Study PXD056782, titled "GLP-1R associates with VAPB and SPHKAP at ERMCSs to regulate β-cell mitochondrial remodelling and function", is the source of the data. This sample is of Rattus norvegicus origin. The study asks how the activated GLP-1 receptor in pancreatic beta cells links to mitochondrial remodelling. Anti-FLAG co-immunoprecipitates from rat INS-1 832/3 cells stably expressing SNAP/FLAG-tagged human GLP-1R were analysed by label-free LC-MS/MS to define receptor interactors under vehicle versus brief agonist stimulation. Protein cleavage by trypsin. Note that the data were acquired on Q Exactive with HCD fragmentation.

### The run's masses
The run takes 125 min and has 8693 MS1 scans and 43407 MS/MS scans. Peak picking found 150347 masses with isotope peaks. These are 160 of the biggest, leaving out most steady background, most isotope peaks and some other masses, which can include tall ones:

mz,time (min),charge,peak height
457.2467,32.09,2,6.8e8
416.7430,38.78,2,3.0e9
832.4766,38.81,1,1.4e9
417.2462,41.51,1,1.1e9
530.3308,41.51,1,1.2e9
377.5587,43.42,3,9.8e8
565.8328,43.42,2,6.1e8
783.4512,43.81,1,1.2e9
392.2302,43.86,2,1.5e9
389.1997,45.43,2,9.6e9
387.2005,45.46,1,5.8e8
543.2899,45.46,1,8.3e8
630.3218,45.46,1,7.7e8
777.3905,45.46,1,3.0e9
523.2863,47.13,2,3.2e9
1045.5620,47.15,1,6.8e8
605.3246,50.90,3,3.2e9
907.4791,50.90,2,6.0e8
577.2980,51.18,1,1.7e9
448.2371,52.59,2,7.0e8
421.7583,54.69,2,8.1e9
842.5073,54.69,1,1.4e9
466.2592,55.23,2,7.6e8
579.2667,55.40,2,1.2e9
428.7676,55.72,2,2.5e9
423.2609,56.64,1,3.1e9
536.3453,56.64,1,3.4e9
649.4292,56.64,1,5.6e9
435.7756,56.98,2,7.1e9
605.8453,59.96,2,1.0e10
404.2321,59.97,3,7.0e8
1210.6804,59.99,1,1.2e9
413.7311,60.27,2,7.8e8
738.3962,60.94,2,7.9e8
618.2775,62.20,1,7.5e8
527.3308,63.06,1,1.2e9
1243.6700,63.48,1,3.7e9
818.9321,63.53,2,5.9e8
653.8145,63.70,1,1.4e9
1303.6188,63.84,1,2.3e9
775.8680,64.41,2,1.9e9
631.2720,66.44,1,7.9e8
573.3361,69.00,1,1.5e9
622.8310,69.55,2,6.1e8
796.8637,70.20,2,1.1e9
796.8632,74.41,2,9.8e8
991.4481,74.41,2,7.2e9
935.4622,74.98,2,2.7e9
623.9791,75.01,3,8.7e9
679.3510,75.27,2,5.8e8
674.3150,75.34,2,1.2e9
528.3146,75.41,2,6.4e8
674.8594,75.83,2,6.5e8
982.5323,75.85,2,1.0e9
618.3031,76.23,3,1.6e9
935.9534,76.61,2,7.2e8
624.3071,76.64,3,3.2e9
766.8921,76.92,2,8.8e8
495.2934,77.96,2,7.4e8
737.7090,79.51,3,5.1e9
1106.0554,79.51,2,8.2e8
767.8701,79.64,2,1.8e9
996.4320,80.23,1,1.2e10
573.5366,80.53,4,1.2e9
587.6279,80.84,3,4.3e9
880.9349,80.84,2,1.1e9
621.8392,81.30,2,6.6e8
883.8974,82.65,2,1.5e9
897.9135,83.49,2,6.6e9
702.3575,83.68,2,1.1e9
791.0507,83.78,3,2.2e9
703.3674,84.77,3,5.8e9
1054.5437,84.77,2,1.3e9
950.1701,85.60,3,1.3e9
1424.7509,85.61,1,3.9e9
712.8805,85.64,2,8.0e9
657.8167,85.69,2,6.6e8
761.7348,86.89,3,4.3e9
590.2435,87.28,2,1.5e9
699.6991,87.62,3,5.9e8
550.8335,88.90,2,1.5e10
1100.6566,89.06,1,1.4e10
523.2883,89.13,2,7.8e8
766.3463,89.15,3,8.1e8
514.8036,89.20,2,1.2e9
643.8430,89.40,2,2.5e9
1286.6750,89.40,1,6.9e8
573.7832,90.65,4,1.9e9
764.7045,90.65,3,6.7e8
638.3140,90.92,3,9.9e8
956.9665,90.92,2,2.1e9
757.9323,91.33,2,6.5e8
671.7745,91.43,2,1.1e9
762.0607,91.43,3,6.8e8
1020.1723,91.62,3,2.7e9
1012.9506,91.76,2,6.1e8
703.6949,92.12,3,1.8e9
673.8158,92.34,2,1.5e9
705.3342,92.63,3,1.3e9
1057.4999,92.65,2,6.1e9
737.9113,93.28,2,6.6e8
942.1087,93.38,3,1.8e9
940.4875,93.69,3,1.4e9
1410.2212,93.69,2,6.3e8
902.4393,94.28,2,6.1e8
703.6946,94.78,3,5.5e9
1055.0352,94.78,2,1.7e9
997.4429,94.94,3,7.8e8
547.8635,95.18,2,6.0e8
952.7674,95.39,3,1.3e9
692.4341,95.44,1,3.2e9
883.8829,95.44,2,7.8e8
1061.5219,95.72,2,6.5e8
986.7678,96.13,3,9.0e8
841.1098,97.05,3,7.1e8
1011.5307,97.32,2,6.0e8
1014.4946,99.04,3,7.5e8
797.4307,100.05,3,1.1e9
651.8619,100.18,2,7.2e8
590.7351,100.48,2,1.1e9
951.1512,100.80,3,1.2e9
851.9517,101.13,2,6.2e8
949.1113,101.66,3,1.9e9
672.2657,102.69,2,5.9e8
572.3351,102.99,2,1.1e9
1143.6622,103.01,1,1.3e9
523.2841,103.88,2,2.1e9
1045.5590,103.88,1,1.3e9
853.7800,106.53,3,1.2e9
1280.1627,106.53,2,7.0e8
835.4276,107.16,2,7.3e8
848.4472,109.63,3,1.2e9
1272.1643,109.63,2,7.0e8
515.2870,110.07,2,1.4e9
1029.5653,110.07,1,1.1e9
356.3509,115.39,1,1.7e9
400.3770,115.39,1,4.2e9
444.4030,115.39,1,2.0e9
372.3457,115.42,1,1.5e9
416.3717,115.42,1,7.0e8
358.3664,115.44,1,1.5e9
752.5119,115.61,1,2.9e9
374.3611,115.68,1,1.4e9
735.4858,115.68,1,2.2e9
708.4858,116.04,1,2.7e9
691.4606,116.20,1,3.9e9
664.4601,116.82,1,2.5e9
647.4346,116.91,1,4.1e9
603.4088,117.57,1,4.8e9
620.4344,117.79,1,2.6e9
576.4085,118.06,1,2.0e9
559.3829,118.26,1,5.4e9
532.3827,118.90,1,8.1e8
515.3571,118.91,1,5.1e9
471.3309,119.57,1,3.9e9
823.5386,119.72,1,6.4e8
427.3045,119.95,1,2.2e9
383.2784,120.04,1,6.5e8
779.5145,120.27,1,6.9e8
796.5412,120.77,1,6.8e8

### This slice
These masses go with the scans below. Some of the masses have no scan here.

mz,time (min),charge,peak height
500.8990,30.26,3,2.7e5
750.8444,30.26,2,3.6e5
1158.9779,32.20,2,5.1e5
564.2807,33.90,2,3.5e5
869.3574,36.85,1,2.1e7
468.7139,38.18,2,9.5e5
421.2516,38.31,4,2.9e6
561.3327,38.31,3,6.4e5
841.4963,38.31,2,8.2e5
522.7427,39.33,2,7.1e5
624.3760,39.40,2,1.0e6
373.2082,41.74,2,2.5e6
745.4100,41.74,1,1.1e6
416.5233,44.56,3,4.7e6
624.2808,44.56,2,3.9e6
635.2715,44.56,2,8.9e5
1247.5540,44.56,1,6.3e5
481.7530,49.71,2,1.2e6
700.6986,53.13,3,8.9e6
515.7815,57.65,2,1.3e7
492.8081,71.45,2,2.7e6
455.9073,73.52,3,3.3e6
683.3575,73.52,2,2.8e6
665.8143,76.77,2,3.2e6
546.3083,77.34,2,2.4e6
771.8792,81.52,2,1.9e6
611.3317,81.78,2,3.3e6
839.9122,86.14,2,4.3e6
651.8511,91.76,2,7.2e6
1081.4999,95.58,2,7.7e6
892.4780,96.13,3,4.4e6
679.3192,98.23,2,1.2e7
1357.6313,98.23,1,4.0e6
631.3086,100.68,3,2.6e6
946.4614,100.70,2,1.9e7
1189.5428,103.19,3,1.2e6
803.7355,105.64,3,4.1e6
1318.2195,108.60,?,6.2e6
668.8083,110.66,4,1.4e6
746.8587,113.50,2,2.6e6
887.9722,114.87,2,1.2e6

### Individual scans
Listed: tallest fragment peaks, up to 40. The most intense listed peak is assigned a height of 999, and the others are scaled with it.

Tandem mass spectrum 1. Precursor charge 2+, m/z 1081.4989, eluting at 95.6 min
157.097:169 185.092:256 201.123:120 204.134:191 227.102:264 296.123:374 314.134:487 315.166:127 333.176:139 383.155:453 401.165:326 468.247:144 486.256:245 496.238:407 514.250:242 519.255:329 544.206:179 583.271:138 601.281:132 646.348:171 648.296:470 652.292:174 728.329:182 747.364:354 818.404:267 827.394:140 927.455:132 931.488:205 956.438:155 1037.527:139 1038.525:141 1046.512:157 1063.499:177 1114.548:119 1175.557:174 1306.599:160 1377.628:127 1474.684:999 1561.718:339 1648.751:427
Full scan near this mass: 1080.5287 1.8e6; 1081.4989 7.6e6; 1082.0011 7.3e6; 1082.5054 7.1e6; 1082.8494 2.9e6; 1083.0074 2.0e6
Top hit: SPESLSSPAMEDLAVEWEGK
Reliability: 0.99
Labelled peaks: y13+ at 1474.684, b3+ at 314.134, y5+ at 648.296, b4-H2O+ at 383.155, y15+ at 1648.751, b5-H2O+ at 496.238, b3-H2O+ at 296.123, y6+ at 747.364, y14+ at 1561.718, y4+ at 519.255, b4+ at 401.165, y7+ at 818.404, int(PE) at 227.102, b2+ at 185.092, a5+ at 486.256, b5+ at 514.250, y8+ at 931.488, y2+ at 204.134, int(PAMED) at 544.206, y10+ at 1175.557, a2+ at 157.097, y11+ at 1306.599, y9+ at 1046.512, y3+ at 333.176, b6-H2O+ at 583.271, b6+ at 601.281, y3-H2O+ at 315.166, y12+ at 1377.628, int(SL) at 201.123

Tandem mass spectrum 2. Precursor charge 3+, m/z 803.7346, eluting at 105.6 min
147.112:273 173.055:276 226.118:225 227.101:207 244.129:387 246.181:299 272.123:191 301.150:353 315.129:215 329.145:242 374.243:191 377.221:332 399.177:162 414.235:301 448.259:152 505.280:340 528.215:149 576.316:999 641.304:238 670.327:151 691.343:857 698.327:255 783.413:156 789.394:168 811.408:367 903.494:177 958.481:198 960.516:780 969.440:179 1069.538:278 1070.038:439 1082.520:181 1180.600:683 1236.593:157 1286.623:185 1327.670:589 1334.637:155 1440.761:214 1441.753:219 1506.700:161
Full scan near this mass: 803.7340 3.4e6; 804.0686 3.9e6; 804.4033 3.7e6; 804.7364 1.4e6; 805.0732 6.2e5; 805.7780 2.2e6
Top hit: N[Deamidated]GVGLEFNHLFGYGVLDAGAMVK
Reliability: 0.95
Labelled peaks: y6+ at 576.316, y7+ at 691.343, y10+ at 960.516, y12+ at 1180.600, y13+ at 1327.670, y20++ isotope at 1070.038, a3+ at 244.129, a4+ at 301.150, y5+ at 505.280, y3+ at 377.221, y2+ at 246.181, y20++ at 1069.538, b2+ at 173.055, y1+ at 147.112, b4+ at 329.145, y14+ isotope at 1441.753, int(DAGA) at 315.129, y14+ at 1440.761, b3+ at 272.123, b12+ at 1286.623, b10+ at 1082.520, b9+ at 969.440, y9+ at 903.494, int(FNH) at 399.177, b14+ at 1506.700, y4+ at 448.259, int(EFNH) at 528.215

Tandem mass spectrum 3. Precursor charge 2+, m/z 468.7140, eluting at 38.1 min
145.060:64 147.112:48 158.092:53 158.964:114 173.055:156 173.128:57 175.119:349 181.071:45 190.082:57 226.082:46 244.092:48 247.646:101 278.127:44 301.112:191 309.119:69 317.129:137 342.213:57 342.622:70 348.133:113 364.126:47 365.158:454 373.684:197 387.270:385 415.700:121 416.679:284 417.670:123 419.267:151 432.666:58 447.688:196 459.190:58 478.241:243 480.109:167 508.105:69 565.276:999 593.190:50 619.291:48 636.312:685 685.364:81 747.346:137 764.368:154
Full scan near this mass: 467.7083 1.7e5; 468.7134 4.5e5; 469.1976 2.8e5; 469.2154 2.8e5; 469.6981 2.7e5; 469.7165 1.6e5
Top hit: GDQASISCR
Reliability: 0.99
Labelled peaks: y5+ at 565.276, y6+ at 636.312, y3+ at 365.158, y1+ at 175.119, y4+ at 478.241, y7-H2O++ at 373.684, b3+ at 301.112, b2+ at 173.055, y7+ at 764.368, y7-NH3+ at 747.346, y3-NH3+ at 348.133, a2+ at 145.060, y1-NH3+ at 158.092, y6-NH3+ at 619.291, int(DQ) at 244.092, y2+ at 278.127

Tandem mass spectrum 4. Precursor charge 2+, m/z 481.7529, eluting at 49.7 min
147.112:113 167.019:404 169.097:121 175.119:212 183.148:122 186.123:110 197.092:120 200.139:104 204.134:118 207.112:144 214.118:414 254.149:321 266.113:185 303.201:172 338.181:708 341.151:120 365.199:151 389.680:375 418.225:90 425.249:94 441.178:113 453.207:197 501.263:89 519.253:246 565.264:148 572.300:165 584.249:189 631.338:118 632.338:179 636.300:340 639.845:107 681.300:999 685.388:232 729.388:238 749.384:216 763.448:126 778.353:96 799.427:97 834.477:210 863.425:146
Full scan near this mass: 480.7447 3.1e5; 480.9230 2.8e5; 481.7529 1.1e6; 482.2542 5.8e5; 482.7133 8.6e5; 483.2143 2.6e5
Top hit: VNLAM[Oxidation]N[Deamidated]VGK
Reliability: 0.99
Labelled peaks: b2+ at 214.118, y6+ at 636.300, y7-CH4SO+ at 685.388, y7+ at 749.384, y3+ at 303.201, y6-CH4SO+ at 572.300, y5+ at 565.264, y8+ at 863.425, b2-NH3+ at 197.092, y2+ at 204.134, y1+ at 147.112, a2+ at 186.123, y8-CH4SO+ at 799.427, y4+ at 418.225, y5-CH4SO+ at 501.263

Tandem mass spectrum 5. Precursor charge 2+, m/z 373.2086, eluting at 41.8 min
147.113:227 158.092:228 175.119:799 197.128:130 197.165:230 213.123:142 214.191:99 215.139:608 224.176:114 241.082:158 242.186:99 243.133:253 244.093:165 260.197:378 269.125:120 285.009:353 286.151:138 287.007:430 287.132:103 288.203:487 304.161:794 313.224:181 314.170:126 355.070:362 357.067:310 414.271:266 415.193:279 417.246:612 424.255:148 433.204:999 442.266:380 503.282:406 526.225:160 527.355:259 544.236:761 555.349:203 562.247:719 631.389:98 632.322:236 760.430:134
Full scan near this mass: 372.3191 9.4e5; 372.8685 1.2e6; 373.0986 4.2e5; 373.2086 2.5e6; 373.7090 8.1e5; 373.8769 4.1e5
Top hit: LEGADIK
Reliability: 0.95
Labelled peaks: a2+ at 215.139, y5+ at 503.282, y2+ at 260.197, b2+ at 243.133, y6+ at 632.322, y1+ at 147.113
Probable second peptide in the scan: KIAELEEER (3+, m/z 372.87): y1+ at 175.119, b2+ at 242.186, y2+ at 304.161, b3+ at 313.224, y3+ at 433.204, b4+ at 442.266, b5+ at 555.349, y4+ at 562.247

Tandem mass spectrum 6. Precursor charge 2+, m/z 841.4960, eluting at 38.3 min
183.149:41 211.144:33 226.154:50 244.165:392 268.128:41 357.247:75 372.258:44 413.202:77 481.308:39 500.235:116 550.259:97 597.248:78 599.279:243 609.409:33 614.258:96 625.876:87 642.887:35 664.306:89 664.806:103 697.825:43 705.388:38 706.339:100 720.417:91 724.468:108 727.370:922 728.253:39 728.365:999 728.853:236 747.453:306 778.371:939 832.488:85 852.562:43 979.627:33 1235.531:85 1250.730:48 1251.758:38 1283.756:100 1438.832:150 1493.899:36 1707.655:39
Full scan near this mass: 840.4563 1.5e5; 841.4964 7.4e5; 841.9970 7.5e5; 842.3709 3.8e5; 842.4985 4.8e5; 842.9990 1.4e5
Top hit: STPLSDTKKPAALKPK
Reliability: 0.90
Labelled peaks: y2+ at 244.165, y14++ at 747.453, b14+ at 1438.832, y7+ at 724.468, y12+ at 1283.756, p-H2O++ at 832.488, int(PLSD) at 413.202, y2-H2O+ at 226.154, y3+ at 372.258, y8+ at 852.562, b3-H2O+ at 268.128, int(PAALK) at 481.308, y14+ at 1493.899

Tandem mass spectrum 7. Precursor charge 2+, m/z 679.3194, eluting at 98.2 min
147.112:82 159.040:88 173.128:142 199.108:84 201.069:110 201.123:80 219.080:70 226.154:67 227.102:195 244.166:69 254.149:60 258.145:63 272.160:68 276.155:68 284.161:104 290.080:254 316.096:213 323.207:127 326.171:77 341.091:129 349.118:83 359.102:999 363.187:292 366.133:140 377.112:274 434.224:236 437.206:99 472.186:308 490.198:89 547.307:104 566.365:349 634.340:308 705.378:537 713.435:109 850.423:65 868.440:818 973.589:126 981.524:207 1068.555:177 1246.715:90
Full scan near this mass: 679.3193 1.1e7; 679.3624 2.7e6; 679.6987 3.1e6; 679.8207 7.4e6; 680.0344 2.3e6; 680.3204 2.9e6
Top hit: [Carbamyl]-DMSLYASLASEK
Reliability: 0.90
Labelled peaks: b3-H2O+ at 359.102, y8+ at 868.440, y7+ at 705.378, b4-H2O+ at 472.186, y6+ at 634.340, y3+ at 363.187, b3+ at 377.112, b2+ at 290.080, y4+ at 434.224, y9+ at 981.524, y10+ at 1068.555, int(SL-CO) at 173.128, int(MS-H2O) at 201.069, y5+ at 547.307, b4+ at 490.198, b1+ at 159.040, a3+ at 349.118, y1+ at 147.112, int(SL) at 201.123, int(MS) at 219.080, int(ASL) at 272.160, y2+ at 276.155, y8-H2O+ at 850.423, y2-H2O+ at 258.145, int(ASL-H2O) at 254.149

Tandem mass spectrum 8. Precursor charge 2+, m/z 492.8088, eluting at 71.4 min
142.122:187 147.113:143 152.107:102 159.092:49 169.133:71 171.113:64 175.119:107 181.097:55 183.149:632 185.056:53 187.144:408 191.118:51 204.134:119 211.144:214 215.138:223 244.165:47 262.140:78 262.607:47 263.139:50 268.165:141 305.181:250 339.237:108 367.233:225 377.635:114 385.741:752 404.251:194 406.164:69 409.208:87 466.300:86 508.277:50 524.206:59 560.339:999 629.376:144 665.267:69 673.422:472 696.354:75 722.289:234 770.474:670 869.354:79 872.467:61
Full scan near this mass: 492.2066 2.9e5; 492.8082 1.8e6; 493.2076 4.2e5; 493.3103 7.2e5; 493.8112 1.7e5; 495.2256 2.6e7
Top hit: LTPLGVVTGK
Reliability: 0.99
Labelled peaks: y6+ at 560.339, y8++ at 385.741, y8+ at 770.474, int(PL-CO) at 183.149, y7+ at 673.422, a2+ at 187.144, y3+ at 305.181, int(PLGV) at 367.233, b2+ at 215.138, int(PL) at 211.144, y4+ at 404.251, y1+ at 147.113, int(PLG) at 268.165, y2+ at 204.134, int(PLGVV) at 466.300, int(LG) at 171.113

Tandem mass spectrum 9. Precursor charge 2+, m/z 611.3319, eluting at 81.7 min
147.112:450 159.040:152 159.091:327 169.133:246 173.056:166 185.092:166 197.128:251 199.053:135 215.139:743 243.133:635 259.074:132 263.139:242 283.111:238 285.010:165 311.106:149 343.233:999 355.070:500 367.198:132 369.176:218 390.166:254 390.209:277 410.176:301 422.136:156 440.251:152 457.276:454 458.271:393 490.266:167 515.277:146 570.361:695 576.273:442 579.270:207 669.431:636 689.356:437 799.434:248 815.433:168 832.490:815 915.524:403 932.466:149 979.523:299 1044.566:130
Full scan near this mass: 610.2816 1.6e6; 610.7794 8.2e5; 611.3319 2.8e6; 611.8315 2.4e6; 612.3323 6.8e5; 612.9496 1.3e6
Top hit: LEM[Oxidation]YVLNPVK
Reliability: 0.99
Labelled peaks: y3+ at 343.233, y7+ at 832.490, a2+ at 215.139, y5+ at 570.361, y6+ at 669.431, b2+ at 243.133, y4+ at 457.276, y1+ at 147.112, y8-CH4SO+ at 915.524, int(M[Oxidation]YV) at 410.176, y8+ at 979.523, b3+ at 390.166, int(PV) at 197.128, int(PV-CO) at 169.133, int(YV) at 263.139, int(M[Oxidation]Y-CO) at 283.111, b7-CH4SO+ at 815.433, y8++ at 490.266, y4-NH3+ at 440.251, int(M[Oxidation]Y) at 311.106, y9-CH4SO+ at 1044.566

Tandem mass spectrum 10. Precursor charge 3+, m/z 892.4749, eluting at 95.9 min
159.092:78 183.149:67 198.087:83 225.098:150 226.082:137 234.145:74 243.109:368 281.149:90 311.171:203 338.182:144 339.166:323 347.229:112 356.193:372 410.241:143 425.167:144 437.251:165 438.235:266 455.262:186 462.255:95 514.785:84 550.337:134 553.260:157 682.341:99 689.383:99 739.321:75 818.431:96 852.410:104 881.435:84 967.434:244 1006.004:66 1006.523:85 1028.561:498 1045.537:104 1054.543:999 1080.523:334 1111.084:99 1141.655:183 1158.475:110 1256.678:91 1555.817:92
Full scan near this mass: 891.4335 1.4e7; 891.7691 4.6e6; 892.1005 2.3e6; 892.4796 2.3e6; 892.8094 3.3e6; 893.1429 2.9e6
Top hit: QNIVLPPDDKGELDLPLENLDLSK
Reliability: 0.99
Labelled peaks: y19++ at 1054.543, y9+ at 1028.561, b3+ at 356.193, b2+ at 243.109, b3-NH3+ at 339.166, b4-NH3+ at 438.235, b4+ at 455.262, y10+ at 1141.655, b4-H2O+ at 437.251, int(PPDDK) at 553.260, b2-H2O+ at 225.098, b3-H2O+ at 338.182, int(PPDD) at 425.167, b2-NH3+ at 226.082, b5-H2O+ at 550.337, y3+ at 347.229, y19-H2O++ at 1045.537, int(PLENLD) at 682.341, y20++ at 1111.084, y6+ at 689.383, y7+ at 818.431, y4+ at 462.255, y14+ at 1555.817, y11+ at 1256.678, y9++ at 514.785, y2+ at 234.145

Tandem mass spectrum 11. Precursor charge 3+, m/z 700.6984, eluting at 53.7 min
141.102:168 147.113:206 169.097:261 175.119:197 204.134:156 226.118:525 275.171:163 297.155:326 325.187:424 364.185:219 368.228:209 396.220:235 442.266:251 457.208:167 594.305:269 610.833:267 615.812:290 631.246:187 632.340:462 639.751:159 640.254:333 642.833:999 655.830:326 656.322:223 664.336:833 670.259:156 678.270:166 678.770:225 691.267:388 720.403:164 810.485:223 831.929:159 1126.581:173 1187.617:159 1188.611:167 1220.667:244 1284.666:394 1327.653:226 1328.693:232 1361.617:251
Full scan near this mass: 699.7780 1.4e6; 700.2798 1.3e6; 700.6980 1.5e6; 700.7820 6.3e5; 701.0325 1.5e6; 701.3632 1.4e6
Top hit: unassigned

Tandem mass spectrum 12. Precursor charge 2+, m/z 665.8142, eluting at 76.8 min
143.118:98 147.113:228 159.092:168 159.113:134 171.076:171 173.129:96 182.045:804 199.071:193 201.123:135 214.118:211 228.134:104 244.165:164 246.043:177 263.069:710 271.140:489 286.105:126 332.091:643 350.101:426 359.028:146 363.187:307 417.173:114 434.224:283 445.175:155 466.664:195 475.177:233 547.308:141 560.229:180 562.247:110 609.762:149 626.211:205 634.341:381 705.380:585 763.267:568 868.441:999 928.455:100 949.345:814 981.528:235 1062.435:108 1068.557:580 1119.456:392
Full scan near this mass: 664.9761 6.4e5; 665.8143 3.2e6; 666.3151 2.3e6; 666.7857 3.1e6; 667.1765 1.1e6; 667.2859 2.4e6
Compared with scan 7, this peptide measures about 27.01 Da lighter. Shared peaks include scan 7's y3+, y4+, y5+, y6+, y7+, y8+, y9+ and y10+. Moved by the same mass: that scan's b2+ to 263.069, b3+ to 350.101.
Top hit: DM[Oxidation]SLYASLASEK
Reliability: 0.99
Labelled peaks: y8+ at 868.441, b2+ at 263.069, b3-H2O+ at 332.091, y7+ at 705.380, y10+ at 1068.557, b3+ at 350.101, y6+ at 634.341, y3+ at 363.187, y4+ at 434.224, y9+ at 981.528, y1+ at 147.113, b2-CH4SO+ at 199.071, b4-H2O+ at 445.175, y5+ at 547.308, int(SL) at 201.123, b3-CH4SO+ at 286.105, b5-CH4SO+ at 562.247, int(SL-CO) at 173.129

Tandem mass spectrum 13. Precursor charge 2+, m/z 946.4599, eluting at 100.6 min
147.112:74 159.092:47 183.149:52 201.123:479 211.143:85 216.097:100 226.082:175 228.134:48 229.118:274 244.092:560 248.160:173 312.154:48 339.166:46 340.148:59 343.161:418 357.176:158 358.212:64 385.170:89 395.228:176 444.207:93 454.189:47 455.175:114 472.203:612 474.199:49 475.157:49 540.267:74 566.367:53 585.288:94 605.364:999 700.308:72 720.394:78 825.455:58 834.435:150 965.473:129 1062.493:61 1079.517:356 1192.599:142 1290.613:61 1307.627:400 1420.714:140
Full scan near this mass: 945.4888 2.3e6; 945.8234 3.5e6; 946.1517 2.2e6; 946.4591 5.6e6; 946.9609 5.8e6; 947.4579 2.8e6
Top hit: DINEIDINMNDPLFTK
Reliability: 0.99
Labelled peaks: y5+ at 605.364, b4+ at 472.203, int(NE) at 244.092, a2+ at 201.123, b3+ at 343.161, y11+ at 1307.627, y9+ at 1079.517, b2+ at 229.118, y3+ at 395.228, int(NE-H2O) at 226.082, y2+ at 248.160, int(INE) at 357.176, y7+ at 834.435, y10+ at 1192.599, y12+ at 1420.714, y8+ at 965.473, b4-NH3+ at 455.175, int(NE-CO) at 216.097, b5+ at 585.288, a4+ at 444.207, int(PL) at 211.143, y6+ at 720.394, y9++ at 540.267, y1+ at 147.112, b6+ at 700.308, int(PLF) at 358.212, y9-NH3+ at 1062.493, int(PL-CO) at 183.149, int(DINM) at 474.199, int(NMND) at 475.157, int(IN) at 228.134, b4-H2O+ at 454.189, int(INE-H2O) at 339.166

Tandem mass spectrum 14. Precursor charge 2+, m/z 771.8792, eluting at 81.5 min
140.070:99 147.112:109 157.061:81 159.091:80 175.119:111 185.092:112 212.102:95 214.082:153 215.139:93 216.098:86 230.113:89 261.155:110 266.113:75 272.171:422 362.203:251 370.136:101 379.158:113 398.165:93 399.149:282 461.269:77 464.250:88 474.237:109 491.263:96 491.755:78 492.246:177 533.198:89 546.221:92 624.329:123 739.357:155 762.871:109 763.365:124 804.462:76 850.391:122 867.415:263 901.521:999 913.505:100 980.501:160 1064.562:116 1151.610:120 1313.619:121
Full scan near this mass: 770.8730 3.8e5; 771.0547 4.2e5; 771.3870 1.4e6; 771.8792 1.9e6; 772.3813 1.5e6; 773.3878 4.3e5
Top hit: QTADFLQDYVTNK
Reliability: 0.99
Labelled peaks: b4-NH3+ at 399.149, y7+ at 867.415, y3+ at 362.203, y8+ at 980.501, y6+ at 739.357, p-NH3++ at 763.365, y5+ at 624.329, y7-NH3+ at 850.391, y11+ at 1313.619, y2+ at 261.155, p-H2O++ at 762.871, y1+ at 147.112, b2-H2O+ at 212.102, b4-H2O+ at 398.165, b5-NH3+ at 546.221, b2+ at 230.113, y4+ at 461.269

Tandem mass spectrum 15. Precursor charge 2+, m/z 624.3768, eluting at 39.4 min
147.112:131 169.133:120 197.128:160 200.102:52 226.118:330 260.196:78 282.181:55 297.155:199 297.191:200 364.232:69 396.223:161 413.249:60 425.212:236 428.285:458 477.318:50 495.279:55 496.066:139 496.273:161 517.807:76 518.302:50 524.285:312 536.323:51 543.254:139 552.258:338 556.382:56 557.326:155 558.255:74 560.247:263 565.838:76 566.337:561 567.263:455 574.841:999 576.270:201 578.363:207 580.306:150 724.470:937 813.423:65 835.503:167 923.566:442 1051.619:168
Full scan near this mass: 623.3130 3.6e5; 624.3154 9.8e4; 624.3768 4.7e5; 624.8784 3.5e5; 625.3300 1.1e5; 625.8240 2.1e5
Top hit: VPQAQPAKPALK
Reliability: 0.99
Labelled peaks: y11++ at 574.841, y7+ at 724.470, y11-NH3++ at 566.337, y4+ at 428.285, y9+ at 923.566, int(PQ) at 226.118, b5+ at 524.285, int(PQAQ) at 425.212, int(PAKPAL) at 578.363, a3+ at 297.191, int(PQA) at 297.155, y10+ at 1051.619, y8-NH3+ at 835.503, b4+ at 396.223, b2+ at 197.128, y1+ at 147.112, a2+ at 169.133, y2+ at 260.196, y10-NH3++ at 517.807, y5+ at 556.382, int(PAL) at 282.181, int(QA) at 200.102

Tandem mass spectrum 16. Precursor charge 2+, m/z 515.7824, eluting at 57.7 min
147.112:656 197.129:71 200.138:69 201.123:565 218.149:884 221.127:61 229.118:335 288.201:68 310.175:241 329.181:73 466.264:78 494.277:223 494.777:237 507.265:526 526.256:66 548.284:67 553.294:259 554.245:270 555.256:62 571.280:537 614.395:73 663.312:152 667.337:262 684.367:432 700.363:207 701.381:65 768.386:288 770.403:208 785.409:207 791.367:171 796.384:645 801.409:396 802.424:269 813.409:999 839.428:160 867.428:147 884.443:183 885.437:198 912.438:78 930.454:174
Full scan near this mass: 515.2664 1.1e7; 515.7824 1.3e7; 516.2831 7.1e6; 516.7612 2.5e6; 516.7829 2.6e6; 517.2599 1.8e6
Top hit: [Carbamyl]-RLEELEAK
Reliability: 0.80
Other contenders: another sequence or form (confidence 0.20)
Labelled peaks: b6+ at 813.409, y2+ at 218.149, y1+ at 147.112, b6-NH3+ at 796.384, y2-NH3+ at 201.123, b4+ at 571.280, p-NH3++ at 507.265, b5+ at 684.367, b5-NH3+ at 667.337, a6+ at 785.409, b7+ at 884.443, b7-NH3+ at 867.428, y3-H2O+ at 329.181, y2-H2O+ at 200.138

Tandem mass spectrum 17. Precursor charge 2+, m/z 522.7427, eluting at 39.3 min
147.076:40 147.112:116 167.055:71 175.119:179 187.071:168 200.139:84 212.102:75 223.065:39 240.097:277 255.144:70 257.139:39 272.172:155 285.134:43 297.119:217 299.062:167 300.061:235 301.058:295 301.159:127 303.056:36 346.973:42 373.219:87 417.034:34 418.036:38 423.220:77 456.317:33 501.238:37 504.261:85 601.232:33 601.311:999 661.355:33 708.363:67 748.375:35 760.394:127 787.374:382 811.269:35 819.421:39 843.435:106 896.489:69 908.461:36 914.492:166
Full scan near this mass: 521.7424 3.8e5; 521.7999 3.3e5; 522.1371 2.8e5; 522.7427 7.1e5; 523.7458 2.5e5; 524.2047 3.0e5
Top hit: EQGEPMTPR
Reliability: 0.99
Labelled peaks: y5+ at 601.311, y7+ at 787.374, b2-H2O+ at 240.097, b3-H2O+ at 297.119, y1+ at 175.119, int(GE) at 187.071, y2+ at 272.172, y5++ at 301.159, y3+ at 373.219, y4+ at 504.261, y2-NH3+ at 255.144

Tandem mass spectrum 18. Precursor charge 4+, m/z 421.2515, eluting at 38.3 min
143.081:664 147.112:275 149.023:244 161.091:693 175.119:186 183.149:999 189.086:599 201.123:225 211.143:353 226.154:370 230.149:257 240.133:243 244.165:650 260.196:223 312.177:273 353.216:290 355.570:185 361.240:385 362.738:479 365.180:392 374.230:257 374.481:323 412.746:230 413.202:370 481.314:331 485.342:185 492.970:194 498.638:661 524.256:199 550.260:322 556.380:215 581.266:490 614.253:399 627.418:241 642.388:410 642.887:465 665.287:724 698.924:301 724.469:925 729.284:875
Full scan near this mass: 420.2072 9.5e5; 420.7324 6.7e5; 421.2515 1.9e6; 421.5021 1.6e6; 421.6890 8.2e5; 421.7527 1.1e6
Top hit: STPLSDTKKPAALKPK
Reliability: 0.99
Labelled peaks: y7+ at 724.469, a2+ at 161.091, y14+++ at 498.638, y2+ at 244.165, b2+ at 189.086, y7++ at 362.738, y12++ isotope at 642.887, y12++ at 642.388, y10+++ at 361.240, y2-H2O+ at 226.154, int(PLSD) at 413.202, int(PAALK) at 481.314, y14++++ isotope at 374.481, y13++ at 698.924, int(PAAL) at 353.216, y1+ at 147.112, y14++++ at 374.230, int(PAA) at 240.133, y6+ at 627.418, y5+ at 556.380, y4+ at 485.342

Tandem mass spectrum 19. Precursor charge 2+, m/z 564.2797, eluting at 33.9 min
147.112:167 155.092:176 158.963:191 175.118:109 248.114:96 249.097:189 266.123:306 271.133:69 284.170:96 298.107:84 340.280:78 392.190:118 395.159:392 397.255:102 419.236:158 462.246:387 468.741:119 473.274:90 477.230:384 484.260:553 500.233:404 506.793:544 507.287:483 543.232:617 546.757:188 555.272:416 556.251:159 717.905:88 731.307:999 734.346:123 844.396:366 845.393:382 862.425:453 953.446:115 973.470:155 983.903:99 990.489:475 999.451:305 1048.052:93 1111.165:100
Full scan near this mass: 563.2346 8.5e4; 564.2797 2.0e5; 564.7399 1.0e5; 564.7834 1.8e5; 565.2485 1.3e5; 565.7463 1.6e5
Top hit: HQQLSDLHK + a sodium ion in place of a proton (+21.982 Da) (site open)
Reliability: 0.90
Labelled peaks: b6+ at 731.307, y8+ at 990.489, y7+ at 862.425, p-H2O++ at 555.272, b7+ isotope at 845.393, b7+ at 844.396, b2+ at 266.123, b2-NH3+ at 249.097, y1+ at 147.112, y8-NH3+ at 973.470, y3+ at 397.255, y2+ at 284.170, b2-H2O+ at 248.114

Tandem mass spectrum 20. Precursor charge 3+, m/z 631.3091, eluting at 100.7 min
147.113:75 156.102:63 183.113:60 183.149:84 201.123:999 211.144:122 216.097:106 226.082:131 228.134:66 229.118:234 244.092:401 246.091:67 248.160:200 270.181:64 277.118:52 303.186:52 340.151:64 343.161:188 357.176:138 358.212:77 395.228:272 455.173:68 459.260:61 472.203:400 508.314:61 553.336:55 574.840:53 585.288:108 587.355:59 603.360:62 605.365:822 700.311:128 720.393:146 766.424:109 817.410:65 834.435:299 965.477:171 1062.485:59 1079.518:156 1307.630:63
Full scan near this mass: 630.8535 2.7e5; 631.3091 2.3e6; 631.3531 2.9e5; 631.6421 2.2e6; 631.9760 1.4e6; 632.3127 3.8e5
The same neutral mass as scan 13, in a different charge state and at about the same time. The peaks in common include scan 13's y2+, y3+, y5+, y6+, y7+, y8+, y9+ and y11+.
Top hit: DINEIDINMNDPLFTK
Reliability: 0.99
Labelled peaks: a2+ at 201.123, y5+ at 605.365, int(NE) at 244.092, b4+ at 472.203, y7+ at 834.435, y3+ at 395.228, b2+ at 229.118, y2+ at 248.160, b3+ at 343.161, y8+ at 965.477, y9+ at 1079.518, y6+ at 720.393, int(INE) at 357.176, int(NE-H2O) at 226.082, b6+ at 700.311, int(PL) at 211.144, b5+ at 585.288, int(NE-CO) at 216.097, int(PL-CO) at 183.149, int(PLF) at 358.212, y1+ at 147.113, b4-NH3+ at 455.173, int(NM) at 246.091, int(IN) at 228.134, y7-NH3+ at 817.410, y11+ at 1307.630, int(PLFT) at 459.260, y4+ at 508.314, y5-H2O+ at 587.355, y9-NH3+ at 1062.485, y5++ at 303.186

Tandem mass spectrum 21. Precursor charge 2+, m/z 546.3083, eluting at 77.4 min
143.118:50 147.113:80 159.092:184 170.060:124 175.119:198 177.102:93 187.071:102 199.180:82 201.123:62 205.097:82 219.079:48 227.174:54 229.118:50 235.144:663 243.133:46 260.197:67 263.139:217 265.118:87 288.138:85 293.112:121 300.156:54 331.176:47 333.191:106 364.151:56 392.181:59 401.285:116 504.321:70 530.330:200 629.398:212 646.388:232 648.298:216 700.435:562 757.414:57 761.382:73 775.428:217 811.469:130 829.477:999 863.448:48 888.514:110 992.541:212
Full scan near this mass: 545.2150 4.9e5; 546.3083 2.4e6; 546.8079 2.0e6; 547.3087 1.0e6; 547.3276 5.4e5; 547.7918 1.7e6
Top hit: VYEAVELLR
Reliability: 0.99
Labelled peaks: y7+ at 829.477, a2+ at 235.144, y6+ at 700.435, b2+ at 263.139, y8+ at 992.541, y5+ at 629.398, y4+ at 530.330, y1+ at 175.119, y7-H2O+ at 811.469, int(YE) at 293.112, y3+ at 401.285, int(YE-CO) at 265.118, int(LL-CO) at 199.180, int(VE-CO) at 201.123, b3+ at 392.181, int(YEA) at 364.151, int(EAV) at 300.156, int(LL) at 227.174, int(VE) at 229.118, int(EL) at 243.133

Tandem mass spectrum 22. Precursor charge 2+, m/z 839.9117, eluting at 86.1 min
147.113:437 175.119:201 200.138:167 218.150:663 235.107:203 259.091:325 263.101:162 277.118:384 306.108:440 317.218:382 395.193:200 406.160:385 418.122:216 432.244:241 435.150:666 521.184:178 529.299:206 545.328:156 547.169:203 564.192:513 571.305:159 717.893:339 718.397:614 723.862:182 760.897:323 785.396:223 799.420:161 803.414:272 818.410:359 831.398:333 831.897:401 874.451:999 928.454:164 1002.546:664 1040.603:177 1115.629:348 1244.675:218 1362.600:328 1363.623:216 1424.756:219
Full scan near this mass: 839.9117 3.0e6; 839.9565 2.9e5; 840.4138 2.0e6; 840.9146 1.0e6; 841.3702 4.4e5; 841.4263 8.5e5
Top hit: [Carbamyl]-DFEELKAEEIDVAK
Reliability: 0.85
Other contenders: another sequence or form (confidence 0.15)
Labelled peaks: y8+ at 874.451, b3+ at 435.150, y9+ at 1002.546, y2+ at 218.150, b4+ at 564.192, b2+ at 306.108, y1+ at 147.113, p-NH3++ isotope at 831.897, int(FEE) at 406.160, int(FE) at 277.118, y3+ at 317.218, y10+ at 1115.629, p-NH3++ at 831.398, b11+ at 1362.600, int(EE) at 259.091, y13++ at 760.897, y7+ at 803.414, y4+ at 432.244, y7-H2O+ at 785.396, y11+ at 1244.675, y2-H2O+ at 200.138, y5+ at 545.328

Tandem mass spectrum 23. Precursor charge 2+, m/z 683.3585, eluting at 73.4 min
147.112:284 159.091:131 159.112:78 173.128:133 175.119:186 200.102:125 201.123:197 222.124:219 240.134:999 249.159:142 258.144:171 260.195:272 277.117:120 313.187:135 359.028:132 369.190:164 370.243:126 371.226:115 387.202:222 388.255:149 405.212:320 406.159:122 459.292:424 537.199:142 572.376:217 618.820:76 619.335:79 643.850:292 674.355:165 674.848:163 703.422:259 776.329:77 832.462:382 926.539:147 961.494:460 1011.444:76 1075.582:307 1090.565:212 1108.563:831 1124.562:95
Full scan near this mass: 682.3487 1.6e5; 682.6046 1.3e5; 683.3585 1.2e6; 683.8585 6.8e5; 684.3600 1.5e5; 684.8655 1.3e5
Top hit: EKFEEMIAQIK
Reliability: 0.99
Labelled peaks: b2-H2O+ at 240.134, y9+ at 1108.563, y8+ at 961.494, y4+ at 459.292, y7+ at 832.462, b3+ at 405.212, y1+ at 147.112, y2+ at 260.195, y6+ at 703.422, b3-H2O+ at 387.202, y5+ at 572.376, y9-H2O+ at 1090.565, b2+ at 258.144, p-H2O++ at 674.355, p-NH3++ at 674.848, y3+ at 388.255, int(FEEM) at 537.199, int(IAQ) at 313.187, y3-H2O+ at 370.243, int(AQ) at 200.102, int(FEE) at 406.159, int(FE) at 277.117, y3-NH3+ at 371.226, b6-H2O+ at 776.329

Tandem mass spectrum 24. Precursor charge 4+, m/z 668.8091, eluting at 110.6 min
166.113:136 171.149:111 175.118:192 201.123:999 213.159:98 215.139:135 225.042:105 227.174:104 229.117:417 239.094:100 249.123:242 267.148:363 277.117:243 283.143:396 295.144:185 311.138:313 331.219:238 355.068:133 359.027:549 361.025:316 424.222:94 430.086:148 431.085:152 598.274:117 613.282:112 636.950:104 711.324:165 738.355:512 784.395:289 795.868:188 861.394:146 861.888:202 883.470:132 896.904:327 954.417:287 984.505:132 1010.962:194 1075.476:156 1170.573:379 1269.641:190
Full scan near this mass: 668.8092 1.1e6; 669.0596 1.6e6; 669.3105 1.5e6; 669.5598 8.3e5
Top hit: DLFFELDAMDHLESFIAECDRR
Reliability: 0.99
Labelled peaks: a2+ at 201.123, y12++ at 738.355, b2+ at 229.117, int(FF-CO) at 267.148, y15++ at 896.904, y16++ at 954.417, int(FE) at 277.117, int(FE-CO) at 249.123, y2+ at 331.219, y14++ isotope at 861.888, y17++ at 1010.962, y1+ at 175.118, y13++ at 795.868, int(FF) at 295.144, y18++ at 1075.476, y14++ at 861.394, y2++ at 166.113, y15+++ at 598.274, y10++ at 613.282
Probable second peptide in the scan: FYLLVVVGETVTEEHLR (3+, m/z 668.70): b2+ at 311.138, b3+ at 424.222, y6+ at 784.395, y8+ at 984.505, y10+ at 1170.573, y11+ at 1269.641

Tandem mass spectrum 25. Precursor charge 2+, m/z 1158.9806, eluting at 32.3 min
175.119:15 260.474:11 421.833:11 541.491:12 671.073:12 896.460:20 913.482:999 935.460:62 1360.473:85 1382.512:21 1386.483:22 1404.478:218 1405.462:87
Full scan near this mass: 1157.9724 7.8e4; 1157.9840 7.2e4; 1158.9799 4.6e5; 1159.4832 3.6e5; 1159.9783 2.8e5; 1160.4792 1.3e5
Top hit: not identified

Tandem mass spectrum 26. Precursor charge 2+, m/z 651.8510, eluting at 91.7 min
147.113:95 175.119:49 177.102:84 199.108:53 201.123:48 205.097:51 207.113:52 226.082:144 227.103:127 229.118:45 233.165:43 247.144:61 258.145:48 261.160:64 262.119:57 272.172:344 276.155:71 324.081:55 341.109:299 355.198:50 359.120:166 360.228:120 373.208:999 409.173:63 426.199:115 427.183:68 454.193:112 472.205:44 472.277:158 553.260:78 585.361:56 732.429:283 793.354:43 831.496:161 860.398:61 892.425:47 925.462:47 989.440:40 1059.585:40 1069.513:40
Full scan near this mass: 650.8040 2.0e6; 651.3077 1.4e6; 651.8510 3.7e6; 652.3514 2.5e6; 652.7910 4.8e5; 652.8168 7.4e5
Top hit: ENDLVFLVPEK
Reliability: 0.99
Labelled peaks: y3+ at 373.208, b3-H2O+ at 341.109, y6+ at 732.429, b3+ at 359.120, y7+ at 831.496, y4+ at 472.277, b2-H2O+ at 226.082, int(PE) at 227.103, int(LVF) at 360.228, b4-H2O+ at 454.193, y1+ at 147.113, b5-H2O+ at 553.260, y2+ at 276.155, int(FL) at 261.160, int(VF) at 247.144, y5+ at 585.361, int(PE-CO) at 199.108, y3-H2O+ at 355.198, y2-H2O+ at 258.145, int(DL-CO) at 201.123, int(DL) at 229.118, b4+ at 472.205, int(FL-CO) at 233.165

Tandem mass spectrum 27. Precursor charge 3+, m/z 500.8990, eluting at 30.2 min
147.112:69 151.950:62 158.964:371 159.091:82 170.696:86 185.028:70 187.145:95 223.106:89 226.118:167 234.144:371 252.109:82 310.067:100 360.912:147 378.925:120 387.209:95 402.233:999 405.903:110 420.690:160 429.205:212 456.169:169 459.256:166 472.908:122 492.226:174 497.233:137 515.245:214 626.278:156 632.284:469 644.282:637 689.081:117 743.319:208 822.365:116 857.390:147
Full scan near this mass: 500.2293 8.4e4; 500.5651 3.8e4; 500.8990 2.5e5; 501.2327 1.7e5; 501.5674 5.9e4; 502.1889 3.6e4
Top hit: KQEEEPQDDPASK
Reliability: 0.99
Labelled peaks: y4+ at 402.233, b5+ at 644.282, y6+ at 632.284, y2+ at 234.144, b4+ at 515.245, y8++ at 429.205, y7-NH3+ at 743.319, int(PQDD) at 456.169, int(PQ) at 226.118, y8-NH3++ at 420.690, b5-H2O+ at 626.278, y8+ at 857.390, b4-H2O+ at 497.233, y1+ at 147.112

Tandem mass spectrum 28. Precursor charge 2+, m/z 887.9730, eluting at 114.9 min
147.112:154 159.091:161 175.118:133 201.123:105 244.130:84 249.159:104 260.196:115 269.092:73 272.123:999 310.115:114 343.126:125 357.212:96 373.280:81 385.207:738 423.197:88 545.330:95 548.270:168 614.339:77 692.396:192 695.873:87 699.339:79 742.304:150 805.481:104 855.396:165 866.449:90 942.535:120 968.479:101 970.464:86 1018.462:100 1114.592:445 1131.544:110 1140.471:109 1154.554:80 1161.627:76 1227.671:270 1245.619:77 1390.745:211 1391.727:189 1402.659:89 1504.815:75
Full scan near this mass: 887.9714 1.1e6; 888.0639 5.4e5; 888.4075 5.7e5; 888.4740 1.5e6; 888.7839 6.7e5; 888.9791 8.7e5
Top hit: [Carbamyl]-DILYIGDHIFGDILK
Reliability: 0.85
Other contenders: another sequence or form (confidence 0.15)
Labelled peaks: b2+ at 272.123, b3+ at 385.207, y10+ at 1114.592, y11+ at 1227.671, y12+ at 1390.745, y6+ at 692.396, b4+ at 548.270, y1+ at 147.112, y8+ at 942.535, y2+ at 260.196, int(GDH) at 310.115, y7+ at 805.481, a3+ at 357.212, y5+ at 545.330, b12+ at 1402.659, int(IGDH) at 423.197, y12++ at 695.873, b8+ at 970.464, a2+ at 244.130, y3+ at 373.280, y11++ at 614.339

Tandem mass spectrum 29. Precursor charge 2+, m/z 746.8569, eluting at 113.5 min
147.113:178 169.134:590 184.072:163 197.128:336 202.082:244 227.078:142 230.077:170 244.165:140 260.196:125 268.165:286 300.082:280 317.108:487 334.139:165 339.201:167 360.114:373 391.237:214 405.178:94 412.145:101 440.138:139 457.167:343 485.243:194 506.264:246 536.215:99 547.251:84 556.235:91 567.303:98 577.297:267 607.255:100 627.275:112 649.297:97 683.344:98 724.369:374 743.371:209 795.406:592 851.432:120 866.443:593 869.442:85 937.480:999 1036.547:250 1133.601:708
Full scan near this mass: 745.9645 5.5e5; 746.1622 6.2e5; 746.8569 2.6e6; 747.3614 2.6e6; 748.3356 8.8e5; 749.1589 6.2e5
Top hit: [Carbamyl]-SNDPVAAAFADMLK
Reliability: 0.85
Other contenders: another sequence or form (confidence 0.15)
Labelled peaks: y9+ at 937.480, y11+ at 1133.601, y8+ at 866.443, y7+ at 795.406, int(PV-CO) at 169.134, y6+ at 724.369, b3+ at 360.114, b4+ at 457.167, int(PV) at 197.128, int(PVA) at 268.165, y5+ at 577.297, y10+ at 1036.547, y4+ at 506.264, int(ND-CO) at 202.082, y3+ at 391.237, y1+ at 147.113, int(ND) at 230.077, int(PVAA) at 339.201, int(FAD) at 334.139, b2-H2O+ at 227.078, b4-NH3+ at 440.138, y2+ at 260.196, b6+ at 627.275, y11++ at 567.303, int(AFAD) at 405.178, b5+ at 556.235

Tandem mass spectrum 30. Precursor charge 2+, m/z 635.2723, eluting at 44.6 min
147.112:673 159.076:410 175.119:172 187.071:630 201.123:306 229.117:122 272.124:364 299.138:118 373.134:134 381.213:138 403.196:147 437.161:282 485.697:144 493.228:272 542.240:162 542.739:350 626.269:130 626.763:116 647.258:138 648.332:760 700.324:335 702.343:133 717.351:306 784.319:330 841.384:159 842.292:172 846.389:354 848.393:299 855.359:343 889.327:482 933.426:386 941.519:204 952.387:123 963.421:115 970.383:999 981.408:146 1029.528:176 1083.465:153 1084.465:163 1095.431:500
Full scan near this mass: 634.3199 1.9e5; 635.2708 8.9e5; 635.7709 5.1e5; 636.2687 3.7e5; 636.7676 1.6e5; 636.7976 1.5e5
Top hit: GEIDAHEDSFK, carrying a sodium ion in place of a proton (+21.982 Da) at an undetermined site
Reliability: 0.90
Labelled peaks: y8+ at 970.383, y1+ at 147.112, b2+ at 187.071, b8+ at 889.327, a2+ at 159.076, y7+ at 855.359, y6+ at 784.319, int(ID-CO) at 201.123, y9+ isotope at 1084.465, y9++ at 542.240, y9+ at 1083.465, y8++ at 485.697, y3+ at 381.213, y5+ at 647.258, p-H2O++ at 626.269, y8-H2O+ at 952.387, int(ID) at 229.117, p-NH3++ at 626.763

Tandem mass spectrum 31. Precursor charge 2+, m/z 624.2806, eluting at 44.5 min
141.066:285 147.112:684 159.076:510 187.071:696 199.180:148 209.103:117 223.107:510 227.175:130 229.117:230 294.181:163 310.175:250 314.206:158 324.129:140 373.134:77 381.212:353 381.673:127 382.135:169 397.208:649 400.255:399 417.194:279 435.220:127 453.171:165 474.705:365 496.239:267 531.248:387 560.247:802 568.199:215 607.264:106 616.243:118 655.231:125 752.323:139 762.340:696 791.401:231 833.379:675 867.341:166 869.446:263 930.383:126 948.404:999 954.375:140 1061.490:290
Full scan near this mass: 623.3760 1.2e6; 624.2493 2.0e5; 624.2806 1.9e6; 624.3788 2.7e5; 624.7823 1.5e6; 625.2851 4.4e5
Relative to scan 30, the neutral mass is about 21.98 Da lighter. Shared peaks include that scan's b2+, y1+ and y3+. Moved by the same mass, divided by the ion's charge: that scan's b8+ to 867.341, y6+ to 762.340, y7+ to 833.379, y8+ to 948.404, y8++ to 474.705.
Top hit: GEIDAHEDSFK
Reliability: 0.99
Labelled peaks: y8+ at 948.404, b2+ at 187.071, y6+ at 762.340, y1+ at 147.112, y7+ at 833.379, a2+ at 159.076, y9++ at 531.248, y8++ at 474.705, y3+ at 381.212, y9+ at 1061.490, y7++ at 417.194, y4+ at 496.239, int(ID) at 229.117, int(HED) at 382.135, b8+ at 867.341, int(DAHE) at 453.171, y2+ at 294.181, b9+ at 954.375, int(DAH) at 324.129, b7+ at 752.323, y6++ at 381.673, int(AH) at 209.103, y5-H2O+ at 607.264

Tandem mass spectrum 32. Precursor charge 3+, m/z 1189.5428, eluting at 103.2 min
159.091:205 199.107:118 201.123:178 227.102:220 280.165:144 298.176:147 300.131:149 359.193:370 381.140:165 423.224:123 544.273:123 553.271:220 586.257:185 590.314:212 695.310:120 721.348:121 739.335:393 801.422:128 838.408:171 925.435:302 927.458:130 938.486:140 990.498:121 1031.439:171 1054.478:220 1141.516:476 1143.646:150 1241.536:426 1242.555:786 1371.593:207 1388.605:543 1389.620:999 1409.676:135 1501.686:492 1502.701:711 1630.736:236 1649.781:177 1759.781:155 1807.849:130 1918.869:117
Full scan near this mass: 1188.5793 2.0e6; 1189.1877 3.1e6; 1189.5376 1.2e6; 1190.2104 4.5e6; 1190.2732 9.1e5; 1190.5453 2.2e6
Top hit: [Acetyl]-MNGQLNGFHEAFIEEGTFLFTSESVGEGHPDK
Reliability: 0.99
Labelled peaks: y13+ at 1389.620, y12+ at 1242.555, y14+ at 1502.701, b12+ at 1388.605, b13+ at 1501.686, y11+ at 1141.516, b11+ at 1241.536, y7+ at 739.335, y3+ at 359.193, y9+ at 925.435, b14+ at 1630.736, y10+ at 1054.478, y5+ at 553.271, b12-NH3+ at 1371.593, b5+ at 586.257, y15+ at 1649.781, y8+ at 838.408, b15+ at 1759.781, int(NGQ) at 300.131, y17+ at 1807.849, y13++ at 695.310, y18-H2O+ at 1918.869

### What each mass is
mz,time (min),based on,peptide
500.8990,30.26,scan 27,KQEEEPQDDPASK
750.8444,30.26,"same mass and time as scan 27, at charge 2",KQEEEPQDDPASK
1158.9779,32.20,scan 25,unlabelled
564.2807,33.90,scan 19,HQQLSDLHK + a sodium ion in place of a proton (+21.982 Da) (site open)
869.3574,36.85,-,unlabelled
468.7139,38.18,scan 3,GDQASISCR
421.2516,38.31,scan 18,STPLSDTKKPAALKPK
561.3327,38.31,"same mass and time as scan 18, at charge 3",STPLSDTKKPAALKPK
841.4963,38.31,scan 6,STPLSDTKKPAALKPK
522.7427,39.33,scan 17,EQGEPMTPR
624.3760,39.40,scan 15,VPQAQPAKPALK
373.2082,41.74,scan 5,LEGADIK
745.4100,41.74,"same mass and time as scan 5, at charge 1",LEGADIK
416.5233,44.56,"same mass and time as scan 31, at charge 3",GEIDAHEDSFK
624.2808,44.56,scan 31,GEIDAHEDSFK
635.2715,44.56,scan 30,GEIDAHEDSFK with a sodium ion in place of a proton (+21.982 Da); the site is not settled
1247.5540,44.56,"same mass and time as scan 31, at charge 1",GEIDAHEDSFK
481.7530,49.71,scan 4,VNLAM[Oxidation]N[Deamidated]VGK
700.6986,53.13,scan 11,unlabelled
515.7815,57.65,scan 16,[Carbamyl]-RLEELEAK (uncertain)
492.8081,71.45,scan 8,LTPLGVVTGK
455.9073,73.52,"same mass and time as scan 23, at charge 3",EKFEEMIAQIK
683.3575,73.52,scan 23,EKFEEMIAQIK
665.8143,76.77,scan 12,DM[Oxidation]SLYASLASEK
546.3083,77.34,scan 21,VYEAVELLR
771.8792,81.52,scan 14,QTADFLQDYVTNK
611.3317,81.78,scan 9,LEM[Oxidation]YVLNPVK
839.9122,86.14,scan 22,[Carbamyl]-DFEELKAEEIDVAK
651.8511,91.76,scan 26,ENDLVFLVPEK
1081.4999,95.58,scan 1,SPESLSSPAMEDLAVEWEGK
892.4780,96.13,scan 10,QNIVLPPDDKGELDLPLENLDLSK
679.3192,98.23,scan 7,[Carbamyl]-DMSLYASLASEK
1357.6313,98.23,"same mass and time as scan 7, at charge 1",[Carbamyl]-DMSLYASLASEK
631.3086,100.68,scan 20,DINEIDINMNDPLFTK
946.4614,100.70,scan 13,DINEIDINMNDPLFTK
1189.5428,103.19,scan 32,[Acetyl]-MNGQLNGFHEAFIEEGTFLFTSESVGEGHPDK
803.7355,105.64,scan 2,N[Deamidated]GVGLEFNHLFGYGVLDAGAMVK
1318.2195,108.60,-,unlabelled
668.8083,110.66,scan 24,DLFFELDAMDHLESFIAECDRR
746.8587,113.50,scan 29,[Carbamyl]-SNDPVAAAFADMLK
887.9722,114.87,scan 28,[Carbamyl]-DILYIGDHIFGDILK